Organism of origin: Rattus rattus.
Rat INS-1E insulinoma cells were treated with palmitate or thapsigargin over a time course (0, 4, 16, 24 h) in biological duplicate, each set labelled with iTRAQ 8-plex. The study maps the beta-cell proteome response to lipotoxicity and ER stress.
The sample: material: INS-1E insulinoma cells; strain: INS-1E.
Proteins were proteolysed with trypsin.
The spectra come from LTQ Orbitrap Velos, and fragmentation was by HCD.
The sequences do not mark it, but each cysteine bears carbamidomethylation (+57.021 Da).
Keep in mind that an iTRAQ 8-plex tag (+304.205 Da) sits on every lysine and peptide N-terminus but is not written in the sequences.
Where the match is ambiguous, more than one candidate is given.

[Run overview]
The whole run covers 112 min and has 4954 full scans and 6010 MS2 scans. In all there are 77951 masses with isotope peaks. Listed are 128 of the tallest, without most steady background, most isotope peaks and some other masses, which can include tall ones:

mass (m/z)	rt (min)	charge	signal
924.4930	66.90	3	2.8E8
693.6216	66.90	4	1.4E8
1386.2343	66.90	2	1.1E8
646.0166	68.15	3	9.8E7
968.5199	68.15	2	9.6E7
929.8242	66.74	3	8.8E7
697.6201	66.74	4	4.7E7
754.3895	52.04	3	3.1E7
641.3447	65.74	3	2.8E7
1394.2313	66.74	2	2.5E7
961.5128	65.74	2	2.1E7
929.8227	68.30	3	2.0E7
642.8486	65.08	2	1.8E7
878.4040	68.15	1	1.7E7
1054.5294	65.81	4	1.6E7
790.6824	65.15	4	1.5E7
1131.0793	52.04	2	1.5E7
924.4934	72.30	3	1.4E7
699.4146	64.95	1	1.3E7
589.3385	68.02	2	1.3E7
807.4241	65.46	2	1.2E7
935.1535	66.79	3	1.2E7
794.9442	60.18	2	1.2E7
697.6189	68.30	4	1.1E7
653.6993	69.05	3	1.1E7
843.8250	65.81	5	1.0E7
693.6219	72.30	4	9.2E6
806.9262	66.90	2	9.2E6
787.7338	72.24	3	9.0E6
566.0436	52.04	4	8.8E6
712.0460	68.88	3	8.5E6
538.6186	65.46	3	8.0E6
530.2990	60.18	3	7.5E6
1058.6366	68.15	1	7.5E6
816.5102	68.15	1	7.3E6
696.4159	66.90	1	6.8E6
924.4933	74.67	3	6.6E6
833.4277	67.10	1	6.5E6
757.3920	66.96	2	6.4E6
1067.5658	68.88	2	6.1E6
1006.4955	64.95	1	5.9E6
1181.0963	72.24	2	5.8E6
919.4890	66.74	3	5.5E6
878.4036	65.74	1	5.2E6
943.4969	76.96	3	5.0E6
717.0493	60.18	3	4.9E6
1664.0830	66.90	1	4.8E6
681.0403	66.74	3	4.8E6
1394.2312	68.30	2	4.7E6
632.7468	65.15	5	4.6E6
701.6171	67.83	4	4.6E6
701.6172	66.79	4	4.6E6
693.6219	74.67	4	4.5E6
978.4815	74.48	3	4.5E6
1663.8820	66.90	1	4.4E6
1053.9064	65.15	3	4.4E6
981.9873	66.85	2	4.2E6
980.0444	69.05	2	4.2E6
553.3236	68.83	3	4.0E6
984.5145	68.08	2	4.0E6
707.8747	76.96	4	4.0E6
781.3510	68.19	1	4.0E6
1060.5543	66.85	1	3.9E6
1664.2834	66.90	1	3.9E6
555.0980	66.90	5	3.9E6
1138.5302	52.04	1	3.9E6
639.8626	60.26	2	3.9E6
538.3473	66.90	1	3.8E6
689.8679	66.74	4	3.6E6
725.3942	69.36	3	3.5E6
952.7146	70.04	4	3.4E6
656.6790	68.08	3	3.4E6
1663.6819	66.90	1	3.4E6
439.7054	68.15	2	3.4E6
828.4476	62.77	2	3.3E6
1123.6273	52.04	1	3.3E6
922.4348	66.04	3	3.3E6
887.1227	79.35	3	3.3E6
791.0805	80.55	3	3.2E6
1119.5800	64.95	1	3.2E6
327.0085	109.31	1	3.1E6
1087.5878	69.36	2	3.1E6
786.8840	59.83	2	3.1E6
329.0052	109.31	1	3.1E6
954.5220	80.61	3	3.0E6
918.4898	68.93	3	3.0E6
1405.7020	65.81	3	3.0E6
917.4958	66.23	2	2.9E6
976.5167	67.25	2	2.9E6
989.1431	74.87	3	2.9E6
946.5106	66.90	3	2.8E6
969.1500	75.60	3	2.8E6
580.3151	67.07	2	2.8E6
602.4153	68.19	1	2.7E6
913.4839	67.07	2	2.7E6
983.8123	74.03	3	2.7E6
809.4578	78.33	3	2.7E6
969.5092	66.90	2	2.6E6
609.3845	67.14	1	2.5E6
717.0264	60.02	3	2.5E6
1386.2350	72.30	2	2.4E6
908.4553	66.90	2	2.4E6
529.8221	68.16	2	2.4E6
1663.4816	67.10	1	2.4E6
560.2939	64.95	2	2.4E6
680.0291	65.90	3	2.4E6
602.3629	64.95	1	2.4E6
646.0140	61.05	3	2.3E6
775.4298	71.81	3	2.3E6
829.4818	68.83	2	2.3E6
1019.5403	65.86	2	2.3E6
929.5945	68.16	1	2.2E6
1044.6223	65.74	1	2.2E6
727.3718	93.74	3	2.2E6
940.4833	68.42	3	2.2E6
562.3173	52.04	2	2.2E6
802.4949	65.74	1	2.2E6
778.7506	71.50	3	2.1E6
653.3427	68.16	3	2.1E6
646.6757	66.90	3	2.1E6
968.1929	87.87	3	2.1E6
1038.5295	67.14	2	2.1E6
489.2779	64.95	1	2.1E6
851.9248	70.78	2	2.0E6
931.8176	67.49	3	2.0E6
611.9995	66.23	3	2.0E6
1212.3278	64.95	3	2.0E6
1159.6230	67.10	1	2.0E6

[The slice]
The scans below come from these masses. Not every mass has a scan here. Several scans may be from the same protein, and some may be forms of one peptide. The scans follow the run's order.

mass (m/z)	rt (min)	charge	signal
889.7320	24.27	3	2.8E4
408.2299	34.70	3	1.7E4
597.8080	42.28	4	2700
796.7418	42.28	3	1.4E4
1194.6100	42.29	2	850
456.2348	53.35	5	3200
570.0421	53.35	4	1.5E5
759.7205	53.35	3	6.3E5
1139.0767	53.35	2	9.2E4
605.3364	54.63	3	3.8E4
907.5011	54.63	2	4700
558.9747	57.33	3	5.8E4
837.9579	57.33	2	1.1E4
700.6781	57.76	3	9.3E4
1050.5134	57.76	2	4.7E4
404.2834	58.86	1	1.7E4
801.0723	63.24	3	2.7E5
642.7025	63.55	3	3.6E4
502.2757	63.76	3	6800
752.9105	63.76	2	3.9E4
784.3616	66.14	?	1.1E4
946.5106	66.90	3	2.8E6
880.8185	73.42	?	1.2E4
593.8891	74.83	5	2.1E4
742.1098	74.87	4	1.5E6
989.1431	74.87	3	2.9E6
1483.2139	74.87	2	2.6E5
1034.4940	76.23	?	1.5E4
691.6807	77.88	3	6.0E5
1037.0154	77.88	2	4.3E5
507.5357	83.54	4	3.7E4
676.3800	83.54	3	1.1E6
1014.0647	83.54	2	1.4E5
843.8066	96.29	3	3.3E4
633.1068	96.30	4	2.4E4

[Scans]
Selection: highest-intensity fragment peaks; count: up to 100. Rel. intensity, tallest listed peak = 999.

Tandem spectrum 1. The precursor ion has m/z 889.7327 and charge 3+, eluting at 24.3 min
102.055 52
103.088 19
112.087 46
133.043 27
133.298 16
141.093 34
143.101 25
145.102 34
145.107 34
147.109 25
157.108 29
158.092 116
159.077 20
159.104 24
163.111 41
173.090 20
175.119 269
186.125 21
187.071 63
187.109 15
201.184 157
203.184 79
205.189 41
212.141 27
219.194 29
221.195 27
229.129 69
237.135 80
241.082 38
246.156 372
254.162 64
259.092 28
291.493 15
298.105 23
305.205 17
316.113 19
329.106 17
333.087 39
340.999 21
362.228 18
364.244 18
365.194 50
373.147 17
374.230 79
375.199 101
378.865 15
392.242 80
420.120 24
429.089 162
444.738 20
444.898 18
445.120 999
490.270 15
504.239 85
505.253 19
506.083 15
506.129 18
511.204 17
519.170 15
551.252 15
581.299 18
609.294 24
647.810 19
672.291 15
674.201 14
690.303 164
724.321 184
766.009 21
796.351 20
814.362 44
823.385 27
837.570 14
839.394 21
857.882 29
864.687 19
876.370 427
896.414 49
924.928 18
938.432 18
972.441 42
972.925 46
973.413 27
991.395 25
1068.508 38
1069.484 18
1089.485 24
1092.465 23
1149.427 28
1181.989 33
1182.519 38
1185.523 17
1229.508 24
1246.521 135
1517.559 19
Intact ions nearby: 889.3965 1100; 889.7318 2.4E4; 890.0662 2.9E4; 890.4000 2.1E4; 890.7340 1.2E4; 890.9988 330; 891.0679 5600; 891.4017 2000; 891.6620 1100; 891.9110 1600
Putative peptide: not identified

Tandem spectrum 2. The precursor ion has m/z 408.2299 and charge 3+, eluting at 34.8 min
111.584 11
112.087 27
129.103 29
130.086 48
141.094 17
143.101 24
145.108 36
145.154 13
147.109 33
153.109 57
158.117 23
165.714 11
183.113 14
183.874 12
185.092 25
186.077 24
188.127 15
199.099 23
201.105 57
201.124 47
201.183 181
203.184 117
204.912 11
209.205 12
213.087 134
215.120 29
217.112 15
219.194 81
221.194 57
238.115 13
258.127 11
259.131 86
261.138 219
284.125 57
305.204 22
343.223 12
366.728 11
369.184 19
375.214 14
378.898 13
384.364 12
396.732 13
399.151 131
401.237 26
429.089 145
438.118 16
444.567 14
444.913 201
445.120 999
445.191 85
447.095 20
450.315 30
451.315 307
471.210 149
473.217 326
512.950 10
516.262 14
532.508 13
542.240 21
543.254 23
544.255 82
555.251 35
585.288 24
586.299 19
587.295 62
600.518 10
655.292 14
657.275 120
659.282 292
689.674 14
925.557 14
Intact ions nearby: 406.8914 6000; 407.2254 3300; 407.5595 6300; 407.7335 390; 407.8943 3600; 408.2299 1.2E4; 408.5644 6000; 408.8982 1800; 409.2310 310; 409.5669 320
Putative peptide: no reliable match

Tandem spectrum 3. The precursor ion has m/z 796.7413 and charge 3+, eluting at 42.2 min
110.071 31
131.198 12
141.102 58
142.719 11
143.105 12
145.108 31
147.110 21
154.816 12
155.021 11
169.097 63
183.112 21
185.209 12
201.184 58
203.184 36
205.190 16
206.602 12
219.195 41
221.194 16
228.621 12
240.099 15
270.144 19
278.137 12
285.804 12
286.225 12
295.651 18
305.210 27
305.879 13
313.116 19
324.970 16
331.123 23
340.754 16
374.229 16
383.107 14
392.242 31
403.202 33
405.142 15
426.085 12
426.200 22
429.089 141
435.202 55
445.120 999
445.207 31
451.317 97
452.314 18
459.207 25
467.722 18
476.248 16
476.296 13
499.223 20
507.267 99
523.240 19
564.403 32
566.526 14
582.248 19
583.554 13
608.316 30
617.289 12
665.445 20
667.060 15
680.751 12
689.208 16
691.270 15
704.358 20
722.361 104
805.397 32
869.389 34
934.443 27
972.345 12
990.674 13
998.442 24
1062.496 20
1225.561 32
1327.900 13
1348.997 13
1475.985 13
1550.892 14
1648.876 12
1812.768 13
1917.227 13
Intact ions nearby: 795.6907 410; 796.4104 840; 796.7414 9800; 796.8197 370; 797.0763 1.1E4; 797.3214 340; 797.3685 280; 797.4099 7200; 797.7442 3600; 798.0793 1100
Putative peptide: SDTNM(ox)EQVPATNDTIK (99%)
Ions assigned: 305.210 is cleaved tag | 392.242 is b1 | 451.317 is y1 | 452.314 is y1 M+1 | 507.267 is b2 | 564.403 is y2 | 608.316 is b3 | 665.445 is y3 | 704.358 is b4-H2O | 722.361 is b4 | 805.397 is b5-CH4SO | 869.389 is b5 | 934.443 is b6-CH4SO | 998.442 is b6 | 1062.496 is b7-CH4SO | 1225.561 is b8

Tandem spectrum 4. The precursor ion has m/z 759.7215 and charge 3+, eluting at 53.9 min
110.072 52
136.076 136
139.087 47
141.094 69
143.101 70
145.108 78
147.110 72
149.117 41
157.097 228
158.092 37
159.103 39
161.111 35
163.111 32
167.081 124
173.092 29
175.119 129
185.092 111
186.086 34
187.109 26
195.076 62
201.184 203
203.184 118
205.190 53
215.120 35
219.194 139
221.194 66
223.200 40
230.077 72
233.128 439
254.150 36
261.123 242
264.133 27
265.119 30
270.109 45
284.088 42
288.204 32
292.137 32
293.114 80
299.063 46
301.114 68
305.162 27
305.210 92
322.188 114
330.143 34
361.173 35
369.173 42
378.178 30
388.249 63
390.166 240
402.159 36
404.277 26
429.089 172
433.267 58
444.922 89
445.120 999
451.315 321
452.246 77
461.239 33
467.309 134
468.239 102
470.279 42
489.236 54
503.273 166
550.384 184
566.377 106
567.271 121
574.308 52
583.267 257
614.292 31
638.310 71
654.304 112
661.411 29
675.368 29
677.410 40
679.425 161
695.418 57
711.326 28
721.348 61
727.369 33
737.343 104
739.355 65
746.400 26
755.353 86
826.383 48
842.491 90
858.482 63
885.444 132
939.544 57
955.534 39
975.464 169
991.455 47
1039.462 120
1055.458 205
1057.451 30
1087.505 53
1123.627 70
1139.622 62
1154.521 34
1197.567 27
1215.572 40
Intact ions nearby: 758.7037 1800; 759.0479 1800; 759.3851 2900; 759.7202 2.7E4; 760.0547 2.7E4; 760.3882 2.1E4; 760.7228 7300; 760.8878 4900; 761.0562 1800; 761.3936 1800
Putative peptide: M(diox)DATANDVPSPYEVK (90%)
Ions assigned: 136.076 is imm(Y) | 301.114 is internal AND | 305.210 is cleaved tag | 390.166 is internal PYE | 402.159 is internal TAND | 451.315 is y1 | 468.239 is b1 | 470.279 is y5++ | 489.236 is internal PYEV | 550.384 is y2 | 583.267 is b2 | 654.304 is b3 | 661.411 is y3-H2O | 679.425 is y3 | 737.343 is b4-H2O | 755.353 is b4 | 826.383 is b5 | 842.491 is y4 | 939.544 is y5 | 1055.458 is b7 | 1123.627 is y7 | 1154.521 is b8

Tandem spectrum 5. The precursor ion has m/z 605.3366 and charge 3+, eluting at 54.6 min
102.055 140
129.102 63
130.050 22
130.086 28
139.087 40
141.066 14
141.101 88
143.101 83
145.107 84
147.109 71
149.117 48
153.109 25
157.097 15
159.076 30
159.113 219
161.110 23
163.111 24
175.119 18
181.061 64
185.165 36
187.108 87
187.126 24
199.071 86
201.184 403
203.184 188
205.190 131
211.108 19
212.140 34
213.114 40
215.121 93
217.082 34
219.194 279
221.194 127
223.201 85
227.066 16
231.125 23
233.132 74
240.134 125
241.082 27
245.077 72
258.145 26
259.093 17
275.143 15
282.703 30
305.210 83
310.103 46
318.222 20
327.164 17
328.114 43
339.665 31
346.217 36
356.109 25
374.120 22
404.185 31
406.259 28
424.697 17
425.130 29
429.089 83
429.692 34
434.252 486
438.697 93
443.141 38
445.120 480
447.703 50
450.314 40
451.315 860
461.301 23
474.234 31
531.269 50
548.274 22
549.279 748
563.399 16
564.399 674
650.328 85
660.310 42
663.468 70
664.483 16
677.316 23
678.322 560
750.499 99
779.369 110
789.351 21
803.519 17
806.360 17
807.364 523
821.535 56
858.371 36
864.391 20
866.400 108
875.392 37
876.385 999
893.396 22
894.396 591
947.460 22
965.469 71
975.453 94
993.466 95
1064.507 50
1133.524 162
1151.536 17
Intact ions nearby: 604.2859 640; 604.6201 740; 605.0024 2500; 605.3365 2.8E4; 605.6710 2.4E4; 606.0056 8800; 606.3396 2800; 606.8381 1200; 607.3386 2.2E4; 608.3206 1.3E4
Putative peptide: EDEESVASVIK (99%)
Ions assigned: 102.055 is imm(E) | 141.066 is internal AS-H2O | 159.076 is internal AS | 159.113 is internal SV-CO | 187.108 is internal SV | 199.071 is internal ES-H2O | 217.082 is internal ES | 227.066 is internal DE-H2O | 240.134 is internal SVA-H2O | 241.082 is internal EE-H2O | 245.077 is internal DE | 258.145 is internal SVA | 259.093 is internal EE | 282.703 is y2++ | 305.210 is cleaved tag | 356.109 is internal DEE-H2O | 374.120 is internal DEE | 406.259 is a1 | 434.252 is b1 | 451.315 is y1 | 531.269 is b2-H2O | 549.279 is b2 | 564.399 is y2 | 650.328 is a3 | 660.310 is b3-H2O | 663.468 is y3 | 678.322 is b3 | 750.499 is y4 | 779.369 is a4 | 789.351 is b4-H2O | 803.519 is y5-H2O | 807.364 is b4 | 821.535 is y5 | 866.400 is a5 | 876.385 is b5-H2O | 894.396 is b5 | 965.469 is a6 | 975.453 is b6-H2O | 993.466 is b6 | 1064.507 is b7 | 1133.524 is b8-H2O | 1151.536 is b8

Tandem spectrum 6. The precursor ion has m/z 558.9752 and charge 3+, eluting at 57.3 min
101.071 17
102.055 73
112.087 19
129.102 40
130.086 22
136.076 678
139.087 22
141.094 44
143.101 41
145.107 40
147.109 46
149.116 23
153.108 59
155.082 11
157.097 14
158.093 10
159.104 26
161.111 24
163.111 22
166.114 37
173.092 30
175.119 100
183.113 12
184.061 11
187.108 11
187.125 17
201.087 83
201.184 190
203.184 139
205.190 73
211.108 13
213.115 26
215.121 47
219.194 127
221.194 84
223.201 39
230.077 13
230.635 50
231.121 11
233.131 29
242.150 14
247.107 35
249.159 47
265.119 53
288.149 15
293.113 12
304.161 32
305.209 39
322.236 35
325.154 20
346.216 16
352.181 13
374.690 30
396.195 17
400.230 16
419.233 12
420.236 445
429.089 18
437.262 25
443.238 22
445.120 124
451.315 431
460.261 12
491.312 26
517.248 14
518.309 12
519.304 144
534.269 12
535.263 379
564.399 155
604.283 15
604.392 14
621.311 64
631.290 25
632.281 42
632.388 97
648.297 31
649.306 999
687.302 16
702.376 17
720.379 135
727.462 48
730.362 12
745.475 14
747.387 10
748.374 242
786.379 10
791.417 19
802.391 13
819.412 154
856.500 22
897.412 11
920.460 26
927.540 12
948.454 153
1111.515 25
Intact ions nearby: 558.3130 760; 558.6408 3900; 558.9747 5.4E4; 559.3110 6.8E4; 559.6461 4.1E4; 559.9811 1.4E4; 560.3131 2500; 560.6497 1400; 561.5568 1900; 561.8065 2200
Putative peptide: DDNVAEYLK (99%)
Ions assigned: 102.055 is imm(E) | 136.076 is imm(Y) | 173.092 is internal AE-CO | 201.087 is internal AE | 230.077 is internal DN | 265.119 is internal EY-CO | 293.113 is internal EY | 305.209 is cleaved tag | 419.233 is y8+++ | 420.236 is b1 | 451.315 is y1 | 517.248 is b2-H2O | 535.263 is b2 | 564.399 is y2 | 621.311 is a3 | 631.290 is b3-H2O | 632.281 is b3-NH3 | 649.306 is b3 | 720.379 is a4 | 727.462 is y3 | 730.362 is b4-H2O | 748.374 is b4 | 791.417 is a5 | 802.391 is b5-NH3 | 819.412 is b5 | 856.500 is y4 | 920.460 is a6 | 927.540 is y5 | 948.454 is b6 | 1111.515 is b7

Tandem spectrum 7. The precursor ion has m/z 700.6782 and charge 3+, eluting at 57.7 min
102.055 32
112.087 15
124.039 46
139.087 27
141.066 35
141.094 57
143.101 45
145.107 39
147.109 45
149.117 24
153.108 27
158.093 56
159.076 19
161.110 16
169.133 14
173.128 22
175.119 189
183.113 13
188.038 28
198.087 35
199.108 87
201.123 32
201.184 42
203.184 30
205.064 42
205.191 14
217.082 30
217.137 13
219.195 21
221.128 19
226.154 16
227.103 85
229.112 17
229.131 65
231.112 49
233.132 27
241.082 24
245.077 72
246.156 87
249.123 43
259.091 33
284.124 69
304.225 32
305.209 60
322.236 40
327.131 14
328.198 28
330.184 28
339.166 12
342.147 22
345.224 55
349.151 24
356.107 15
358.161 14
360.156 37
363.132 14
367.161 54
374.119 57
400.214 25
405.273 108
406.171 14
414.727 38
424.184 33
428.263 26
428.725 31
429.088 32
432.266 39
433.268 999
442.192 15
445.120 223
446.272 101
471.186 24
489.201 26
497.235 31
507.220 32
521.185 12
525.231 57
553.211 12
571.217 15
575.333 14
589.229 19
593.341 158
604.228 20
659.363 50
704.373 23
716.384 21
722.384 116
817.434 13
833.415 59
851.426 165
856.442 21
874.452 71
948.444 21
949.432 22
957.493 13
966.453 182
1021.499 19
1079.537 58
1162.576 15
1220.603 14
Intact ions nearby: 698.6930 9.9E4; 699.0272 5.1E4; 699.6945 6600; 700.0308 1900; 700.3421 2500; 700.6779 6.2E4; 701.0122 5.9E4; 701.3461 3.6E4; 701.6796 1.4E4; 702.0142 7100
Putative peptide: QPEGTGM(ox)IDEEFTVAR (99%)
Ions assigned: 102.055 is imm(E) | 112.087 is imm(R-NH3) | 141.066 is internal GT-H2O | 158.093 is y1-NH3 | 159.076 is internal GT | 173.128 is internal TV-CO | 175.119 is y1 | 183.113 is internal TV-H2O | 199.108 is internal PE-CO | 201.123 is internal TV | 205.064 is internal GM(ox) | 217.082 is internal DE-CO | 221.128 is internal FT-CO | 227.103 is internal PE | 229.131 is y2-NH3 | 231.112 is internal FT-H2O | 241.082 is internal EE-H2O | 245.077 is internal DE | 246.156 is y2 | 249.123 is internal FT | 259.091 is internal EE | 284.124 is internal PEG | 305.209 is cleaved tag | 328.198 is y3-NH3 | 345.224 is y3 | 356.107 is internal DEE-H2O | 358.161 is internal IDE | 363.132 is internal GTGM(ox) | 374.119 is internal DEE | 405.273 is a1 | 428.263 is y4-H2O | 433.268 is b1 | 442.192 is internal PEGTG | 446.272 is y4 | 521.185 is internal DEEF | 575.333 is y5-H2O | 589.229 is internal PEGTGM(ox) | 593.341 is y5 | 659.363 is b3 | 704.373 is y6-H2O | 716.384 is b4 | 722.384 is y6 | 817.434 is b5 | 833.415 is y7-H2O | 851.426 is y7 | 856.442 is b6-H2O | 874.452 is b6 | 948.444 is y8-H2O | 949.432 is y8-NH3 | 957.493 is b7-CH4SO | 966.453 is y8 | 1021.499 is b7 | 1079.537 is y9 | 1162.576 is y10-CH4SO

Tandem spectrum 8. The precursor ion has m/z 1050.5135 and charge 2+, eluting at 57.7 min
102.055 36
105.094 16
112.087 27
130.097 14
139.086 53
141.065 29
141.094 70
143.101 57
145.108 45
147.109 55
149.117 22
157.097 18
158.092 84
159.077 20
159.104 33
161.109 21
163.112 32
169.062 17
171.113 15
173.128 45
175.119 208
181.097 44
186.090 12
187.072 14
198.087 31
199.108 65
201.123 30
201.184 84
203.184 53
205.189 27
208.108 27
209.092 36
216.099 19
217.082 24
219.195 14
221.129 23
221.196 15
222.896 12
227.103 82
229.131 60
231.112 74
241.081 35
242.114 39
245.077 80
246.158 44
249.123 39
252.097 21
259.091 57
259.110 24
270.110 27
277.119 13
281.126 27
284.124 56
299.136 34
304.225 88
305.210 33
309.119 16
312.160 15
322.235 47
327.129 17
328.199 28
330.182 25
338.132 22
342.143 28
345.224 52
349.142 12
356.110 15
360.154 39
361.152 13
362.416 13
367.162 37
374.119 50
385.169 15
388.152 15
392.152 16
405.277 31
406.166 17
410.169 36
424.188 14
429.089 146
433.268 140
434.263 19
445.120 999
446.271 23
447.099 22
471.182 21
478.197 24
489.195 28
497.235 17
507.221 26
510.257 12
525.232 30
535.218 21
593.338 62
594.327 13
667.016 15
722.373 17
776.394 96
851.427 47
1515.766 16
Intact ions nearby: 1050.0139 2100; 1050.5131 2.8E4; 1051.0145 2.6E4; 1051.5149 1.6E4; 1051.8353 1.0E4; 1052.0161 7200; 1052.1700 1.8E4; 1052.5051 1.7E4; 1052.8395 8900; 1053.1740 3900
Same neutral mass as scan 7, in a different charge state and at about the same time. Recurring here: scan 7's b1, y1, y2, y3, y4, y5, y6 and y7.
Putative peptide: QPEGTGM(ox)IDEEFTVAR (99%)
Ions assigned: 102.055 is imm(E) | 112.087 is imm(R-NH3) | 158.092 is y1-NH3 | 175.119 is y1 | 229.131 is y2-NH3 | 246.158 is y2 | 305.210 is cleaved tag | 328.199 is y3-NH3 | 345.224 is y3 | 405.277 is a1 | 433.268 is b1 | 446.271 is y4 | 593.338 is y5 | 722.373 is y6 | 851.427 is y7

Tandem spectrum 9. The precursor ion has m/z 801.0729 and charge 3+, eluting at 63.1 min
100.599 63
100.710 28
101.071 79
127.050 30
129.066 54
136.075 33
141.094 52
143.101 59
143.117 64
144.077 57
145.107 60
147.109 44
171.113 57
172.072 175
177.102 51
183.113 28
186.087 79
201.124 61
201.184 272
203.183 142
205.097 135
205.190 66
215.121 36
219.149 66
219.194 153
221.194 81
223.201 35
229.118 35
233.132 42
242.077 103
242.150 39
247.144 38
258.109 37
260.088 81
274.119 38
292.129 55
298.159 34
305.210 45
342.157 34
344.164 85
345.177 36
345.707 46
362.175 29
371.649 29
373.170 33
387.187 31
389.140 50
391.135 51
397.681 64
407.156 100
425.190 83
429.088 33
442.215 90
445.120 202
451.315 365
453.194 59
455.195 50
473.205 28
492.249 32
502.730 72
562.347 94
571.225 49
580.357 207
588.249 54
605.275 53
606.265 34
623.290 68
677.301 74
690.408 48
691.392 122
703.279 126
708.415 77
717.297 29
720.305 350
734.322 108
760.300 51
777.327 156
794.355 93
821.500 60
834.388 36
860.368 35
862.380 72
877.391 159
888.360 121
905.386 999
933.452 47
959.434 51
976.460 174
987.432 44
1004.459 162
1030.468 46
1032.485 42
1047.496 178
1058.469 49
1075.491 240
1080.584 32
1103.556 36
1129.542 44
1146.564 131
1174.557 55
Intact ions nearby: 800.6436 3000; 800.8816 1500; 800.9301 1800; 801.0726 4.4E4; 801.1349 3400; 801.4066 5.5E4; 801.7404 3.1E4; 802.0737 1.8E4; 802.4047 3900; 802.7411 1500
Putative peptide: unknown

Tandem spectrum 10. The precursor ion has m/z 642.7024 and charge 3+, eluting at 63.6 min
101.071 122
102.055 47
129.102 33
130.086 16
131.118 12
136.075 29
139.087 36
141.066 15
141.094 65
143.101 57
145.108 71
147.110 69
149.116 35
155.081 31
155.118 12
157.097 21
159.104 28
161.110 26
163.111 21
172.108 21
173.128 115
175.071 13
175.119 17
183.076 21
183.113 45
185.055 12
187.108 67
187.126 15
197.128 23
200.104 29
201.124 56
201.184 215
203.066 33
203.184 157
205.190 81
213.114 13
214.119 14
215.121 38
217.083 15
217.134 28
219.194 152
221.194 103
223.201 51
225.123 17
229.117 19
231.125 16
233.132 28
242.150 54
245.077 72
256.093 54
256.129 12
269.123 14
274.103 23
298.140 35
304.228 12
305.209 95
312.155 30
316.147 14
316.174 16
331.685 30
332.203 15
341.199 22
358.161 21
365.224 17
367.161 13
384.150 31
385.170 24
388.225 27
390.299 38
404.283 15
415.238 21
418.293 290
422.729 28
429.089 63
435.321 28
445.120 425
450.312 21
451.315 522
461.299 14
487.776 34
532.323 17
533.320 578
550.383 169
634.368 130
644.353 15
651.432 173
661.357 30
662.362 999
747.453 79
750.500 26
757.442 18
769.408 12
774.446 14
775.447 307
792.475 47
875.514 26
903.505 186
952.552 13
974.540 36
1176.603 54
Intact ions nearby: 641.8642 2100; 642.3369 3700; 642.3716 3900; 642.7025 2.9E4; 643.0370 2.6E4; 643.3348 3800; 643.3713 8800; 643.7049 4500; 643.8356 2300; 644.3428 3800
Putative peptide: LDELQASDVTVK (99%)
Ions assigned: 101.071 is imm(Q) | 102.055 is imm(E) | 172.108 is internal QA-CO | 173.128 is internal VT-CO | 175.071 is internal SD-CO | 183.113 is internal VT-H2O | 185.055 is internal SD-H2O | 200.104 is internal QA | 201.124 is internal VT | 203.066 is internal SD | 217.083 is internal DE-CO | 242.150 is internal LQ | 245.077 is internal DE | 256.093 is internal ASD-H2O | 274.103 is internal ASD | 298.140 is internal DVT-H2O | 305.209 is cleaved tag | 316.147 is internal DVT | 358.161 is internal DEL | 390.299 is a1 | 418.293 is b1 | 451.315 is y1 | 533.320 is b2 | 550.383 is y2 | 634.368 is a3 | 644.353 is b3-H2O | 651.432 is y3 | 662.362 is b3 | 747.453 is a4 | 750.500 is y4 | 757.442 is b4-H2O | 775.447 is b4 | 875.514 is a5 | 903.505 is b5 | 952.552 is y6 | 974.540 is b6 | 1176.603 is b8

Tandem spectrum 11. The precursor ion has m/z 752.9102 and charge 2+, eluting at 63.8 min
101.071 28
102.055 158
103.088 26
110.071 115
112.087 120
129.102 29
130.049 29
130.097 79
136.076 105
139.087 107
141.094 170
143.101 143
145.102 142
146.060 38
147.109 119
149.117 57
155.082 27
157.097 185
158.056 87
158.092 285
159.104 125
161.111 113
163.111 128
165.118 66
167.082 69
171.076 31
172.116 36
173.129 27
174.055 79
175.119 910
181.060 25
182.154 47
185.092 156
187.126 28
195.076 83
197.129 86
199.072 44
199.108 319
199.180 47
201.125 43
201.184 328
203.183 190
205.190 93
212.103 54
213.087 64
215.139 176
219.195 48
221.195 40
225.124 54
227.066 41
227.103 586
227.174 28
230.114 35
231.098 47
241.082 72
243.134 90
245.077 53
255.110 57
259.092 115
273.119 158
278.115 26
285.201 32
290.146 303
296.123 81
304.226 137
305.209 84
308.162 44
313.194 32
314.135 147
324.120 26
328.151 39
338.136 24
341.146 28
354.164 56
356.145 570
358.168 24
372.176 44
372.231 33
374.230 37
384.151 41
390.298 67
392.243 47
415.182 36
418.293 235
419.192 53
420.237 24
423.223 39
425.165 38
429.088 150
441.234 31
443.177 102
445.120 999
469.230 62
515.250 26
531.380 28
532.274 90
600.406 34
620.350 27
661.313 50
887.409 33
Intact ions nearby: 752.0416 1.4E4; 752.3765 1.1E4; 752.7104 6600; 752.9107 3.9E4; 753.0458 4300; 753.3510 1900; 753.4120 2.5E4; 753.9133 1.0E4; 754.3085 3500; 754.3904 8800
Putative peptide: ILSPEELEDR (99%)
Ions assigned: 102.055 is imm(E) | 112.087 is imm(R-NH3) | 158.092 is y1-NH3 | 175.119 is y1 | 273.119 is y2-NH3 | 290.146 is y2 | 296.123 is internal SPE-H2O | 305.209 is cleaved tag | 314.135 is internal SPE | 338.136 is internal PEE-H2O | 354.164 is internal EEL-H2O | 356.145 is internal PEE | 372.176 is internal EEL | 390.298 is a1 | 418.293 is b1 | 419.192 is y3 | 443.177 is internal SPEE | 469.230 is internal PEEL | 515.250 is y4-NH3 | 531.380 is b2 | 532.274 is y4 | 600.406 is b3-H2O | 661.313 is y5 | 887.409 is y7

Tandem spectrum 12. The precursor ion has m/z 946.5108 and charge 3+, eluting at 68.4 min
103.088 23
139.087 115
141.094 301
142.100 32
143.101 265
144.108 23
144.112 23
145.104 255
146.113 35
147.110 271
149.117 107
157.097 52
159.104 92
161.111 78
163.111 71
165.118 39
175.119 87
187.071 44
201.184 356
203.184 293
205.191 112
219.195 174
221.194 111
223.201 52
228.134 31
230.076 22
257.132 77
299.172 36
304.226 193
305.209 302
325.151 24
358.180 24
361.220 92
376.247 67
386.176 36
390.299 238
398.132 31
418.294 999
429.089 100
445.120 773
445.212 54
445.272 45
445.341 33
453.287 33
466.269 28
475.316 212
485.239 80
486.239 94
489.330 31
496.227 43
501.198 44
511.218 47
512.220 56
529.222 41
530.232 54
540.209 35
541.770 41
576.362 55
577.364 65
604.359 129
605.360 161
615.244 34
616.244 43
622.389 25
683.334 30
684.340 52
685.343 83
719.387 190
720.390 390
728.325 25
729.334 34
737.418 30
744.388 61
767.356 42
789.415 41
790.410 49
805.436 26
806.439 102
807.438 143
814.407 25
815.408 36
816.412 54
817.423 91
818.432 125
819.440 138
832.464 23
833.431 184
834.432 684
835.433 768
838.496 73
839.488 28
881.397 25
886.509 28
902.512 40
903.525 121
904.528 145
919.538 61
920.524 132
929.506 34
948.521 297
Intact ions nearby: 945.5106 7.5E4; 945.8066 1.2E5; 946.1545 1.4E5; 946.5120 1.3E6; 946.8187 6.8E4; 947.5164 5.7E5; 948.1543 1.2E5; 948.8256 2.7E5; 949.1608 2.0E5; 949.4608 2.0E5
Putative peptide: no peptide assigned

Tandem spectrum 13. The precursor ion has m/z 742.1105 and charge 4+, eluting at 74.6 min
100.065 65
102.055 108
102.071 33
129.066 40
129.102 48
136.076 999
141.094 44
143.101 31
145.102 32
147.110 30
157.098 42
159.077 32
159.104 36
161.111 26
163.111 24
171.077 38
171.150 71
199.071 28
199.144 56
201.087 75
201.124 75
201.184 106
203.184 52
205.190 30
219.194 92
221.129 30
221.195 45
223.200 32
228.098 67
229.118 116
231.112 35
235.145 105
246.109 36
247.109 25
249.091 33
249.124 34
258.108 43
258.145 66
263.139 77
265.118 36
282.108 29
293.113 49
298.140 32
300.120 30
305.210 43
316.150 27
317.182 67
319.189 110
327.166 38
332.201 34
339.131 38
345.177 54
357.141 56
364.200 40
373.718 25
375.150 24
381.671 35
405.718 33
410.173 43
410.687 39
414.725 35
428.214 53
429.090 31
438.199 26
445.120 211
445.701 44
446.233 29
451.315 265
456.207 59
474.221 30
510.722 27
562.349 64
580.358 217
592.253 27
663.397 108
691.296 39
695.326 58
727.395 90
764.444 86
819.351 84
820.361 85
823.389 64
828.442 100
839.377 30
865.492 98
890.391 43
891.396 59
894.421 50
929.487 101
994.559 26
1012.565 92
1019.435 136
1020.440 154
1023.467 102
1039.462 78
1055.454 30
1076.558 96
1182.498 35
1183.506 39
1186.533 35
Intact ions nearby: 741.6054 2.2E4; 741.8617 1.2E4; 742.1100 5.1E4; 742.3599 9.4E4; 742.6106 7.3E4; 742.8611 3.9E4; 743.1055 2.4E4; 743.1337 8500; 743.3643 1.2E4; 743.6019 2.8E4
Putative peptide: W(diox)GDAGAEYVMESTGVFTTM(ox)EK (85%); else anything else (15%)
Ions assigned: 102.055 is imm(E) | 136.076 is imm(Y) | 228.098 is internal STG-H2O | 246.109 is internal STG | 258.108 is internal GAE | 258.145 is internal TGV | 305.210 is cleaved tag | 332.201 is y3-CH4SO++ | 345.177 is internal STGV | 364.200 is y3++ | 375.150 is internal ESTG | 405.718 is y4-H2O++ | 414.725 is y4++ | 451.315 is y1 | 562.349 is y2-H2O | 580.358 is y2 | 663.397 is y3-CH4SO | 695.326 is b3 | 727.395 is y3 | 764.444 is y4-CH4SO | 823.389 is b5 | 828.442 is y4 | 865.492 is y5-CH4SO | 894.421 is b6 | 929.487 is y5 | 1012.565 is y6-CH4SO | 1023.467 is b7 | 1076.558 is y6 | 1186.533 is b8

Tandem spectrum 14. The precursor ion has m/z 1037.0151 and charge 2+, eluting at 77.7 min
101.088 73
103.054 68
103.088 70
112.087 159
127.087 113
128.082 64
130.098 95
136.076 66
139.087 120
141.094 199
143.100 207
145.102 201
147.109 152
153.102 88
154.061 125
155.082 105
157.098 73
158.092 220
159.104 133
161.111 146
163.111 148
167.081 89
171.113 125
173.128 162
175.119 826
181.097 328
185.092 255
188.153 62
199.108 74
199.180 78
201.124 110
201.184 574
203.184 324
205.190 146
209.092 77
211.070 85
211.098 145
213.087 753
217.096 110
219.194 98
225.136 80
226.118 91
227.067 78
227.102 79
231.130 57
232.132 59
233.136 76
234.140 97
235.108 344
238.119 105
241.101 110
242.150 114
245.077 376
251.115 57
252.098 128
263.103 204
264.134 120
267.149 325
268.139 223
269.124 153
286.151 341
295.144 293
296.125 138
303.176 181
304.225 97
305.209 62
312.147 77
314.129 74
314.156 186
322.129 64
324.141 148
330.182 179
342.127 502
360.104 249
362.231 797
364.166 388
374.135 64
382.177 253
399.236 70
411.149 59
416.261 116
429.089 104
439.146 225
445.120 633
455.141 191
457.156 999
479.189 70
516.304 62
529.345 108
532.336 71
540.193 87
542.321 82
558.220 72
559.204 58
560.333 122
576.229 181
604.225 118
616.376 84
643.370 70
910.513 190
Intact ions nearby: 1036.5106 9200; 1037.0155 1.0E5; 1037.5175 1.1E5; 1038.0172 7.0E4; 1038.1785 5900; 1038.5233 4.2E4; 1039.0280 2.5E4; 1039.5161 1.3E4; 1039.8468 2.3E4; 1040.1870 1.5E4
Putative peptide: GPTM(ox)PDEDFFSLIQR (99%)
Ions assigned: 112.087 is imm(R-NH3) | 158.092 is y1-NH3 | 175.119 is y1 | 286.151 is y2-NH3 | 303.176 is y2 | 305.209 is cleaved tag | 362.231 is b1 | 399.236 is y3-NH3 | 416.261 is y3 | 529.345 is y4 | 532.336 is a3 | 542.321 is b3-H2O | 560.333 is b3 | 616.376 is y5 | 643.370 is b4-CH4SO | 910.513 is y7

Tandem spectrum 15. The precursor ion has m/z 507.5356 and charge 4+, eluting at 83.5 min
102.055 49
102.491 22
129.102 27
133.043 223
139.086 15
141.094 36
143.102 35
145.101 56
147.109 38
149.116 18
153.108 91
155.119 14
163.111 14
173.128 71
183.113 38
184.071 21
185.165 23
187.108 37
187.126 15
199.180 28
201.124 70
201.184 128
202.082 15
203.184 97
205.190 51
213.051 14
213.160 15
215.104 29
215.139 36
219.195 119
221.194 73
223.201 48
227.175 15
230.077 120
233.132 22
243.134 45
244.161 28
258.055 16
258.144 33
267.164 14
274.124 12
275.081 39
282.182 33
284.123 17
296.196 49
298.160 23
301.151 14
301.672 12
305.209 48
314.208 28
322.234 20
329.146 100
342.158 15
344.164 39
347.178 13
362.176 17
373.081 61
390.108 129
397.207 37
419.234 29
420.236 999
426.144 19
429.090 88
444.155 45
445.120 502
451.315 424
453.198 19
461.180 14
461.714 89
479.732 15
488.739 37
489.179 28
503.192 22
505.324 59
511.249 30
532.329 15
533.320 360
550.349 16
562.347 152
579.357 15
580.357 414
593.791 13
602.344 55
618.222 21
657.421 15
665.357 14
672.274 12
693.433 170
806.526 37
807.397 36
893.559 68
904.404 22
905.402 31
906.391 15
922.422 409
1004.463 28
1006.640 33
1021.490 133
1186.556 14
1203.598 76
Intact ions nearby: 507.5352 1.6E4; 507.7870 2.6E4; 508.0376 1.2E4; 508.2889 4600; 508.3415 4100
Putative peptide: DICNDVLSLLEK (99%)
Ions assigned: 102.055 is imm(E) | 133.043 is imm(C(cam)) | 173.128 is internal LS-CO | 183.113 is internal LS-H2O | 185.165 is internal VL-CO | 187.108 is internal DV-CO | 199.180 is internal LL-CO | 201.124 is internal LS | 202.082 is internal ND-CO | 213.160 is internal VL | 215.104 is internal DV | 215.139 is internal LE-CO | 227.175 is internal LL | 230.077 is internal ND | 243.134 is internal LE | 274.124 is internal IC | 275.081 is internal CN | 296.196 is internal LSL-H2O | 305.209 is cleaved tag | 314.208 is internal LSL | 329.146 is internal NDV | 390.108 is internal CND | 420.236 is b1 | 451.315 is y1 | 489.179 is internal CNDV | 503.192 is internal ICND | 505.324 is a2 | 533.320 is b2 | 562.347 is y2-H2O | 580.357 is y2 | 665.357 is a3 | 693.433 is y3 | 806.526 is y4 | 807.397 is b4 | 893.559 is y5 | 904.404 is b5-H2O | 905.402 is b5-NH3 | 906.391 is b5-NH3 M+1 | 922.422 is b5 | 1004.463 is b6-NH3 | 1006.640 is y6 | 1021.490 is b6 | 1203.598 is b8-H2O

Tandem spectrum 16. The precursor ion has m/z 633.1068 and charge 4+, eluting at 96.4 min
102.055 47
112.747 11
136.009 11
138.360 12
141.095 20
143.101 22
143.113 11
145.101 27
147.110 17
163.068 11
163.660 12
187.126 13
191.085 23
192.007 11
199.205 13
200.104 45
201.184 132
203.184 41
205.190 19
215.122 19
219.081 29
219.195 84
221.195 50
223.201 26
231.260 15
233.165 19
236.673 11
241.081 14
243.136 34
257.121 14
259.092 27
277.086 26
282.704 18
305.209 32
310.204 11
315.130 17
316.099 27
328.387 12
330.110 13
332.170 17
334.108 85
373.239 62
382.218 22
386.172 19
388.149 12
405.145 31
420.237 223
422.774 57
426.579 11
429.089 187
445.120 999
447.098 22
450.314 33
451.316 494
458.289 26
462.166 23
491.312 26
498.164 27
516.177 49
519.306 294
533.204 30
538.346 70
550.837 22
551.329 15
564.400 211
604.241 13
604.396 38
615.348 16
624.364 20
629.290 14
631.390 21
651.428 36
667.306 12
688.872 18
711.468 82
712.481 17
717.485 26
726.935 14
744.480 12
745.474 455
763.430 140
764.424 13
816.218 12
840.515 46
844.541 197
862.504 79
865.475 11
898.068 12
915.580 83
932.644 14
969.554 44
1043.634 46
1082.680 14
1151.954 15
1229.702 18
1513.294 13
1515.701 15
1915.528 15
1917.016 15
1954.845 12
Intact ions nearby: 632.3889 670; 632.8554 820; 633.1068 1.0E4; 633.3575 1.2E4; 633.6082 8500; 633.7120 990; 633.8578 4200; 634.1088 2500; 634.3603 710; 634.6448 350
Putative peptide: DVLLVAQGEM(ox)ALEEFLK (99%)
Ions assigned: 102.055 is imm(E) | 191.085 is internal M(ox)A-CO | 200.104 is internal AQ | 219.081 is internal M(ox)A | 241.081 is internal EE-H2O | 243.136 is internal LE | 257.121 is internal AQG | 259.092 is internal EE | 277.086 is internal EM(ox) | 282.704 is y2++ | 305.209 is cleaved tag | 315.130 is internal QGE | 316.099 is internal GEM(ox)-H2O | 334.108 is internal GEM(ox) | 386.172 is internal AQGE | 405.145 is internal GEM(ox)A | 420.237 is b1 | 451.316 is y1 | 462.166 is internal QGEM(ox) | 491.312 is a2 | 519.306 is b2 | 564.400 is y2 | 604.396 is a3 | 711.468 is y3 | 712.481 is y3 M+1 | 717.485 is a4 | 745.474 is b4 | 840.515 is y4 | 844.541 is b5 | 915.580 is b6 | 969.554 is y5 | 1043.634 is b7 | 1229.702 is b9

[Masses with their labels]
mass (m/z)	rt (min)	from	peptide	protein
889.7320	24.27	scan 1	unknown	-
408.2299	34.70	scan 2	unknown	-
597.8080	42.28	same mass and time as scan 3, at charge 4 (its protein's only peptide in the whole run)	SDTNM(ox)EQVPATNDTIK	Map3k7 (rests on one peptide)
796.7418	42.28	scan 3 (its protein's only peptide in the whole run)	SDTNM(ox)EQVPATNDTIK	Map3k7 (rests on one peptide)
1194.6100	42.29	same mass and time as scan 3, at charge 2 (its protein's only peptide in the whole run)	SDTNM(ox)EQVPATNDTIK	Map3k7 (rests on one peptide)
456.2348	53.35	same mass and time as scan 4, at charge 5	M(diox)DATANDVPSPYEVK	Pdia3
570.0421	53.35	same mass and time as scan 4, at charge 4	M(diox)DATANDVPSPYEVK	Pdia3
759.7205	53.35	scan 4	M(diox)DATANDVPSPYEVK	Pdia3
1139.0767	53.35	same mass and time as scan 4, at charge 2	M(diox)DATANDVPSPYEVK	Pdia3
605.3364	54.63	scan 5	EDEESVASVIK	Muc13
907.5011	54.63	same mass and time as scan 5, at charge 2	EDEESVASVIK	Muc13
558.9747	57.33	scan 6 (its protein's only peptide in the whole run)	DDNVAEYLK	Tmcc1 (rests on one peptide)
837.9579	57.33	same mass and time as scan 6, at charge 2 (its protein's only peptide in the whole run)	DDNVAEYLK	Tmcc1 (rests on one peptide)
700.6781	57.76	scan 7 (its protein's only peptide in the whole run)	QPEGTGM(ox)IDEEFTVAR	Kif5b (rests on one peptide)
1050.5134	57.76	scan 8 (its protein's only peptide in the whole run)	QPEGTGM(ox)IDEEFTVAR	Kif5b (rests on one peptide)
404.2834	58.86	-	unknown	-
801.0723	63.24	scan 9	unknown	-
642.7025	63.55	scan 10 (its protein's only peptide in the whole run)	LDELQASDVTVK	Tpr (rests on one peptide)
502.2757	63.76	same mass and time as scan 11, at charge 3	ILSPEELEDR	Chd1l
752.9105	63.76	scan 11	ILSPEELEDR	Chd1l
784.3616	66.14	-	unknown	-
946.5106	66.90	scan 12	unknown	-
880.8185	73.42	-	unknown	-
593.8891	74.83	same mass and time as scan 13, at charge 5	W(diox)GDAGAEYVMESTGVFTTM(ox)EK	a variant or close relative of Gapdh
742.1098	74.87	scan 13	W(diox)GDAGAEYVMESTGVFTTM(ox)EK	a variant or close relative of Gapdh
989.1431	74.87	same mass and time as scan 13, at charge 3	W(diox)GDAGAEYVMESTGVFTTM(ox)EK	a variant or close relative of Gapdh
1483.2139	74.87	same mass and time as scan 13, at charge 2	W(diox)GDAGAEYVMESTGVFTTM(ox)EK	a variant or close relative of Gapdh
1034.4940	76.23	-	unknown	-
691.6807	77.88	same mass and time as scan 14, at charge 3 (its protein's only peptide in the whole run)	GPTM(ox)PDEDFFSLIQR	Gpsm1 (rests on one peptide)
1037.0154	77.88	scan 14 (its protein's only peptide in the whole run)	GPTM(ox)PDEDFFSLIQR	Gpsm1 (rests on one peptide)
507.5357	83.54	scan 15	DICNDVLSLLEK	Ywhaz
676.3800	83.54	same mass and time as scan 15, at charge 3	DICNDVLSLLEK	Ywhaz
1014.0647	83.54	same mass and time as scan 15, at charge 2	DICNDVLSLLEK	Ywhaz
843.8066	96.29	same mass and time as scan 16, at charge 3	DVLLVAQGEM(ox)ALEEFLK	Dync1h1
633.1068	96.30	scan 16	DVLLVAQGEM(ox)ALEEFLK	Dync1h1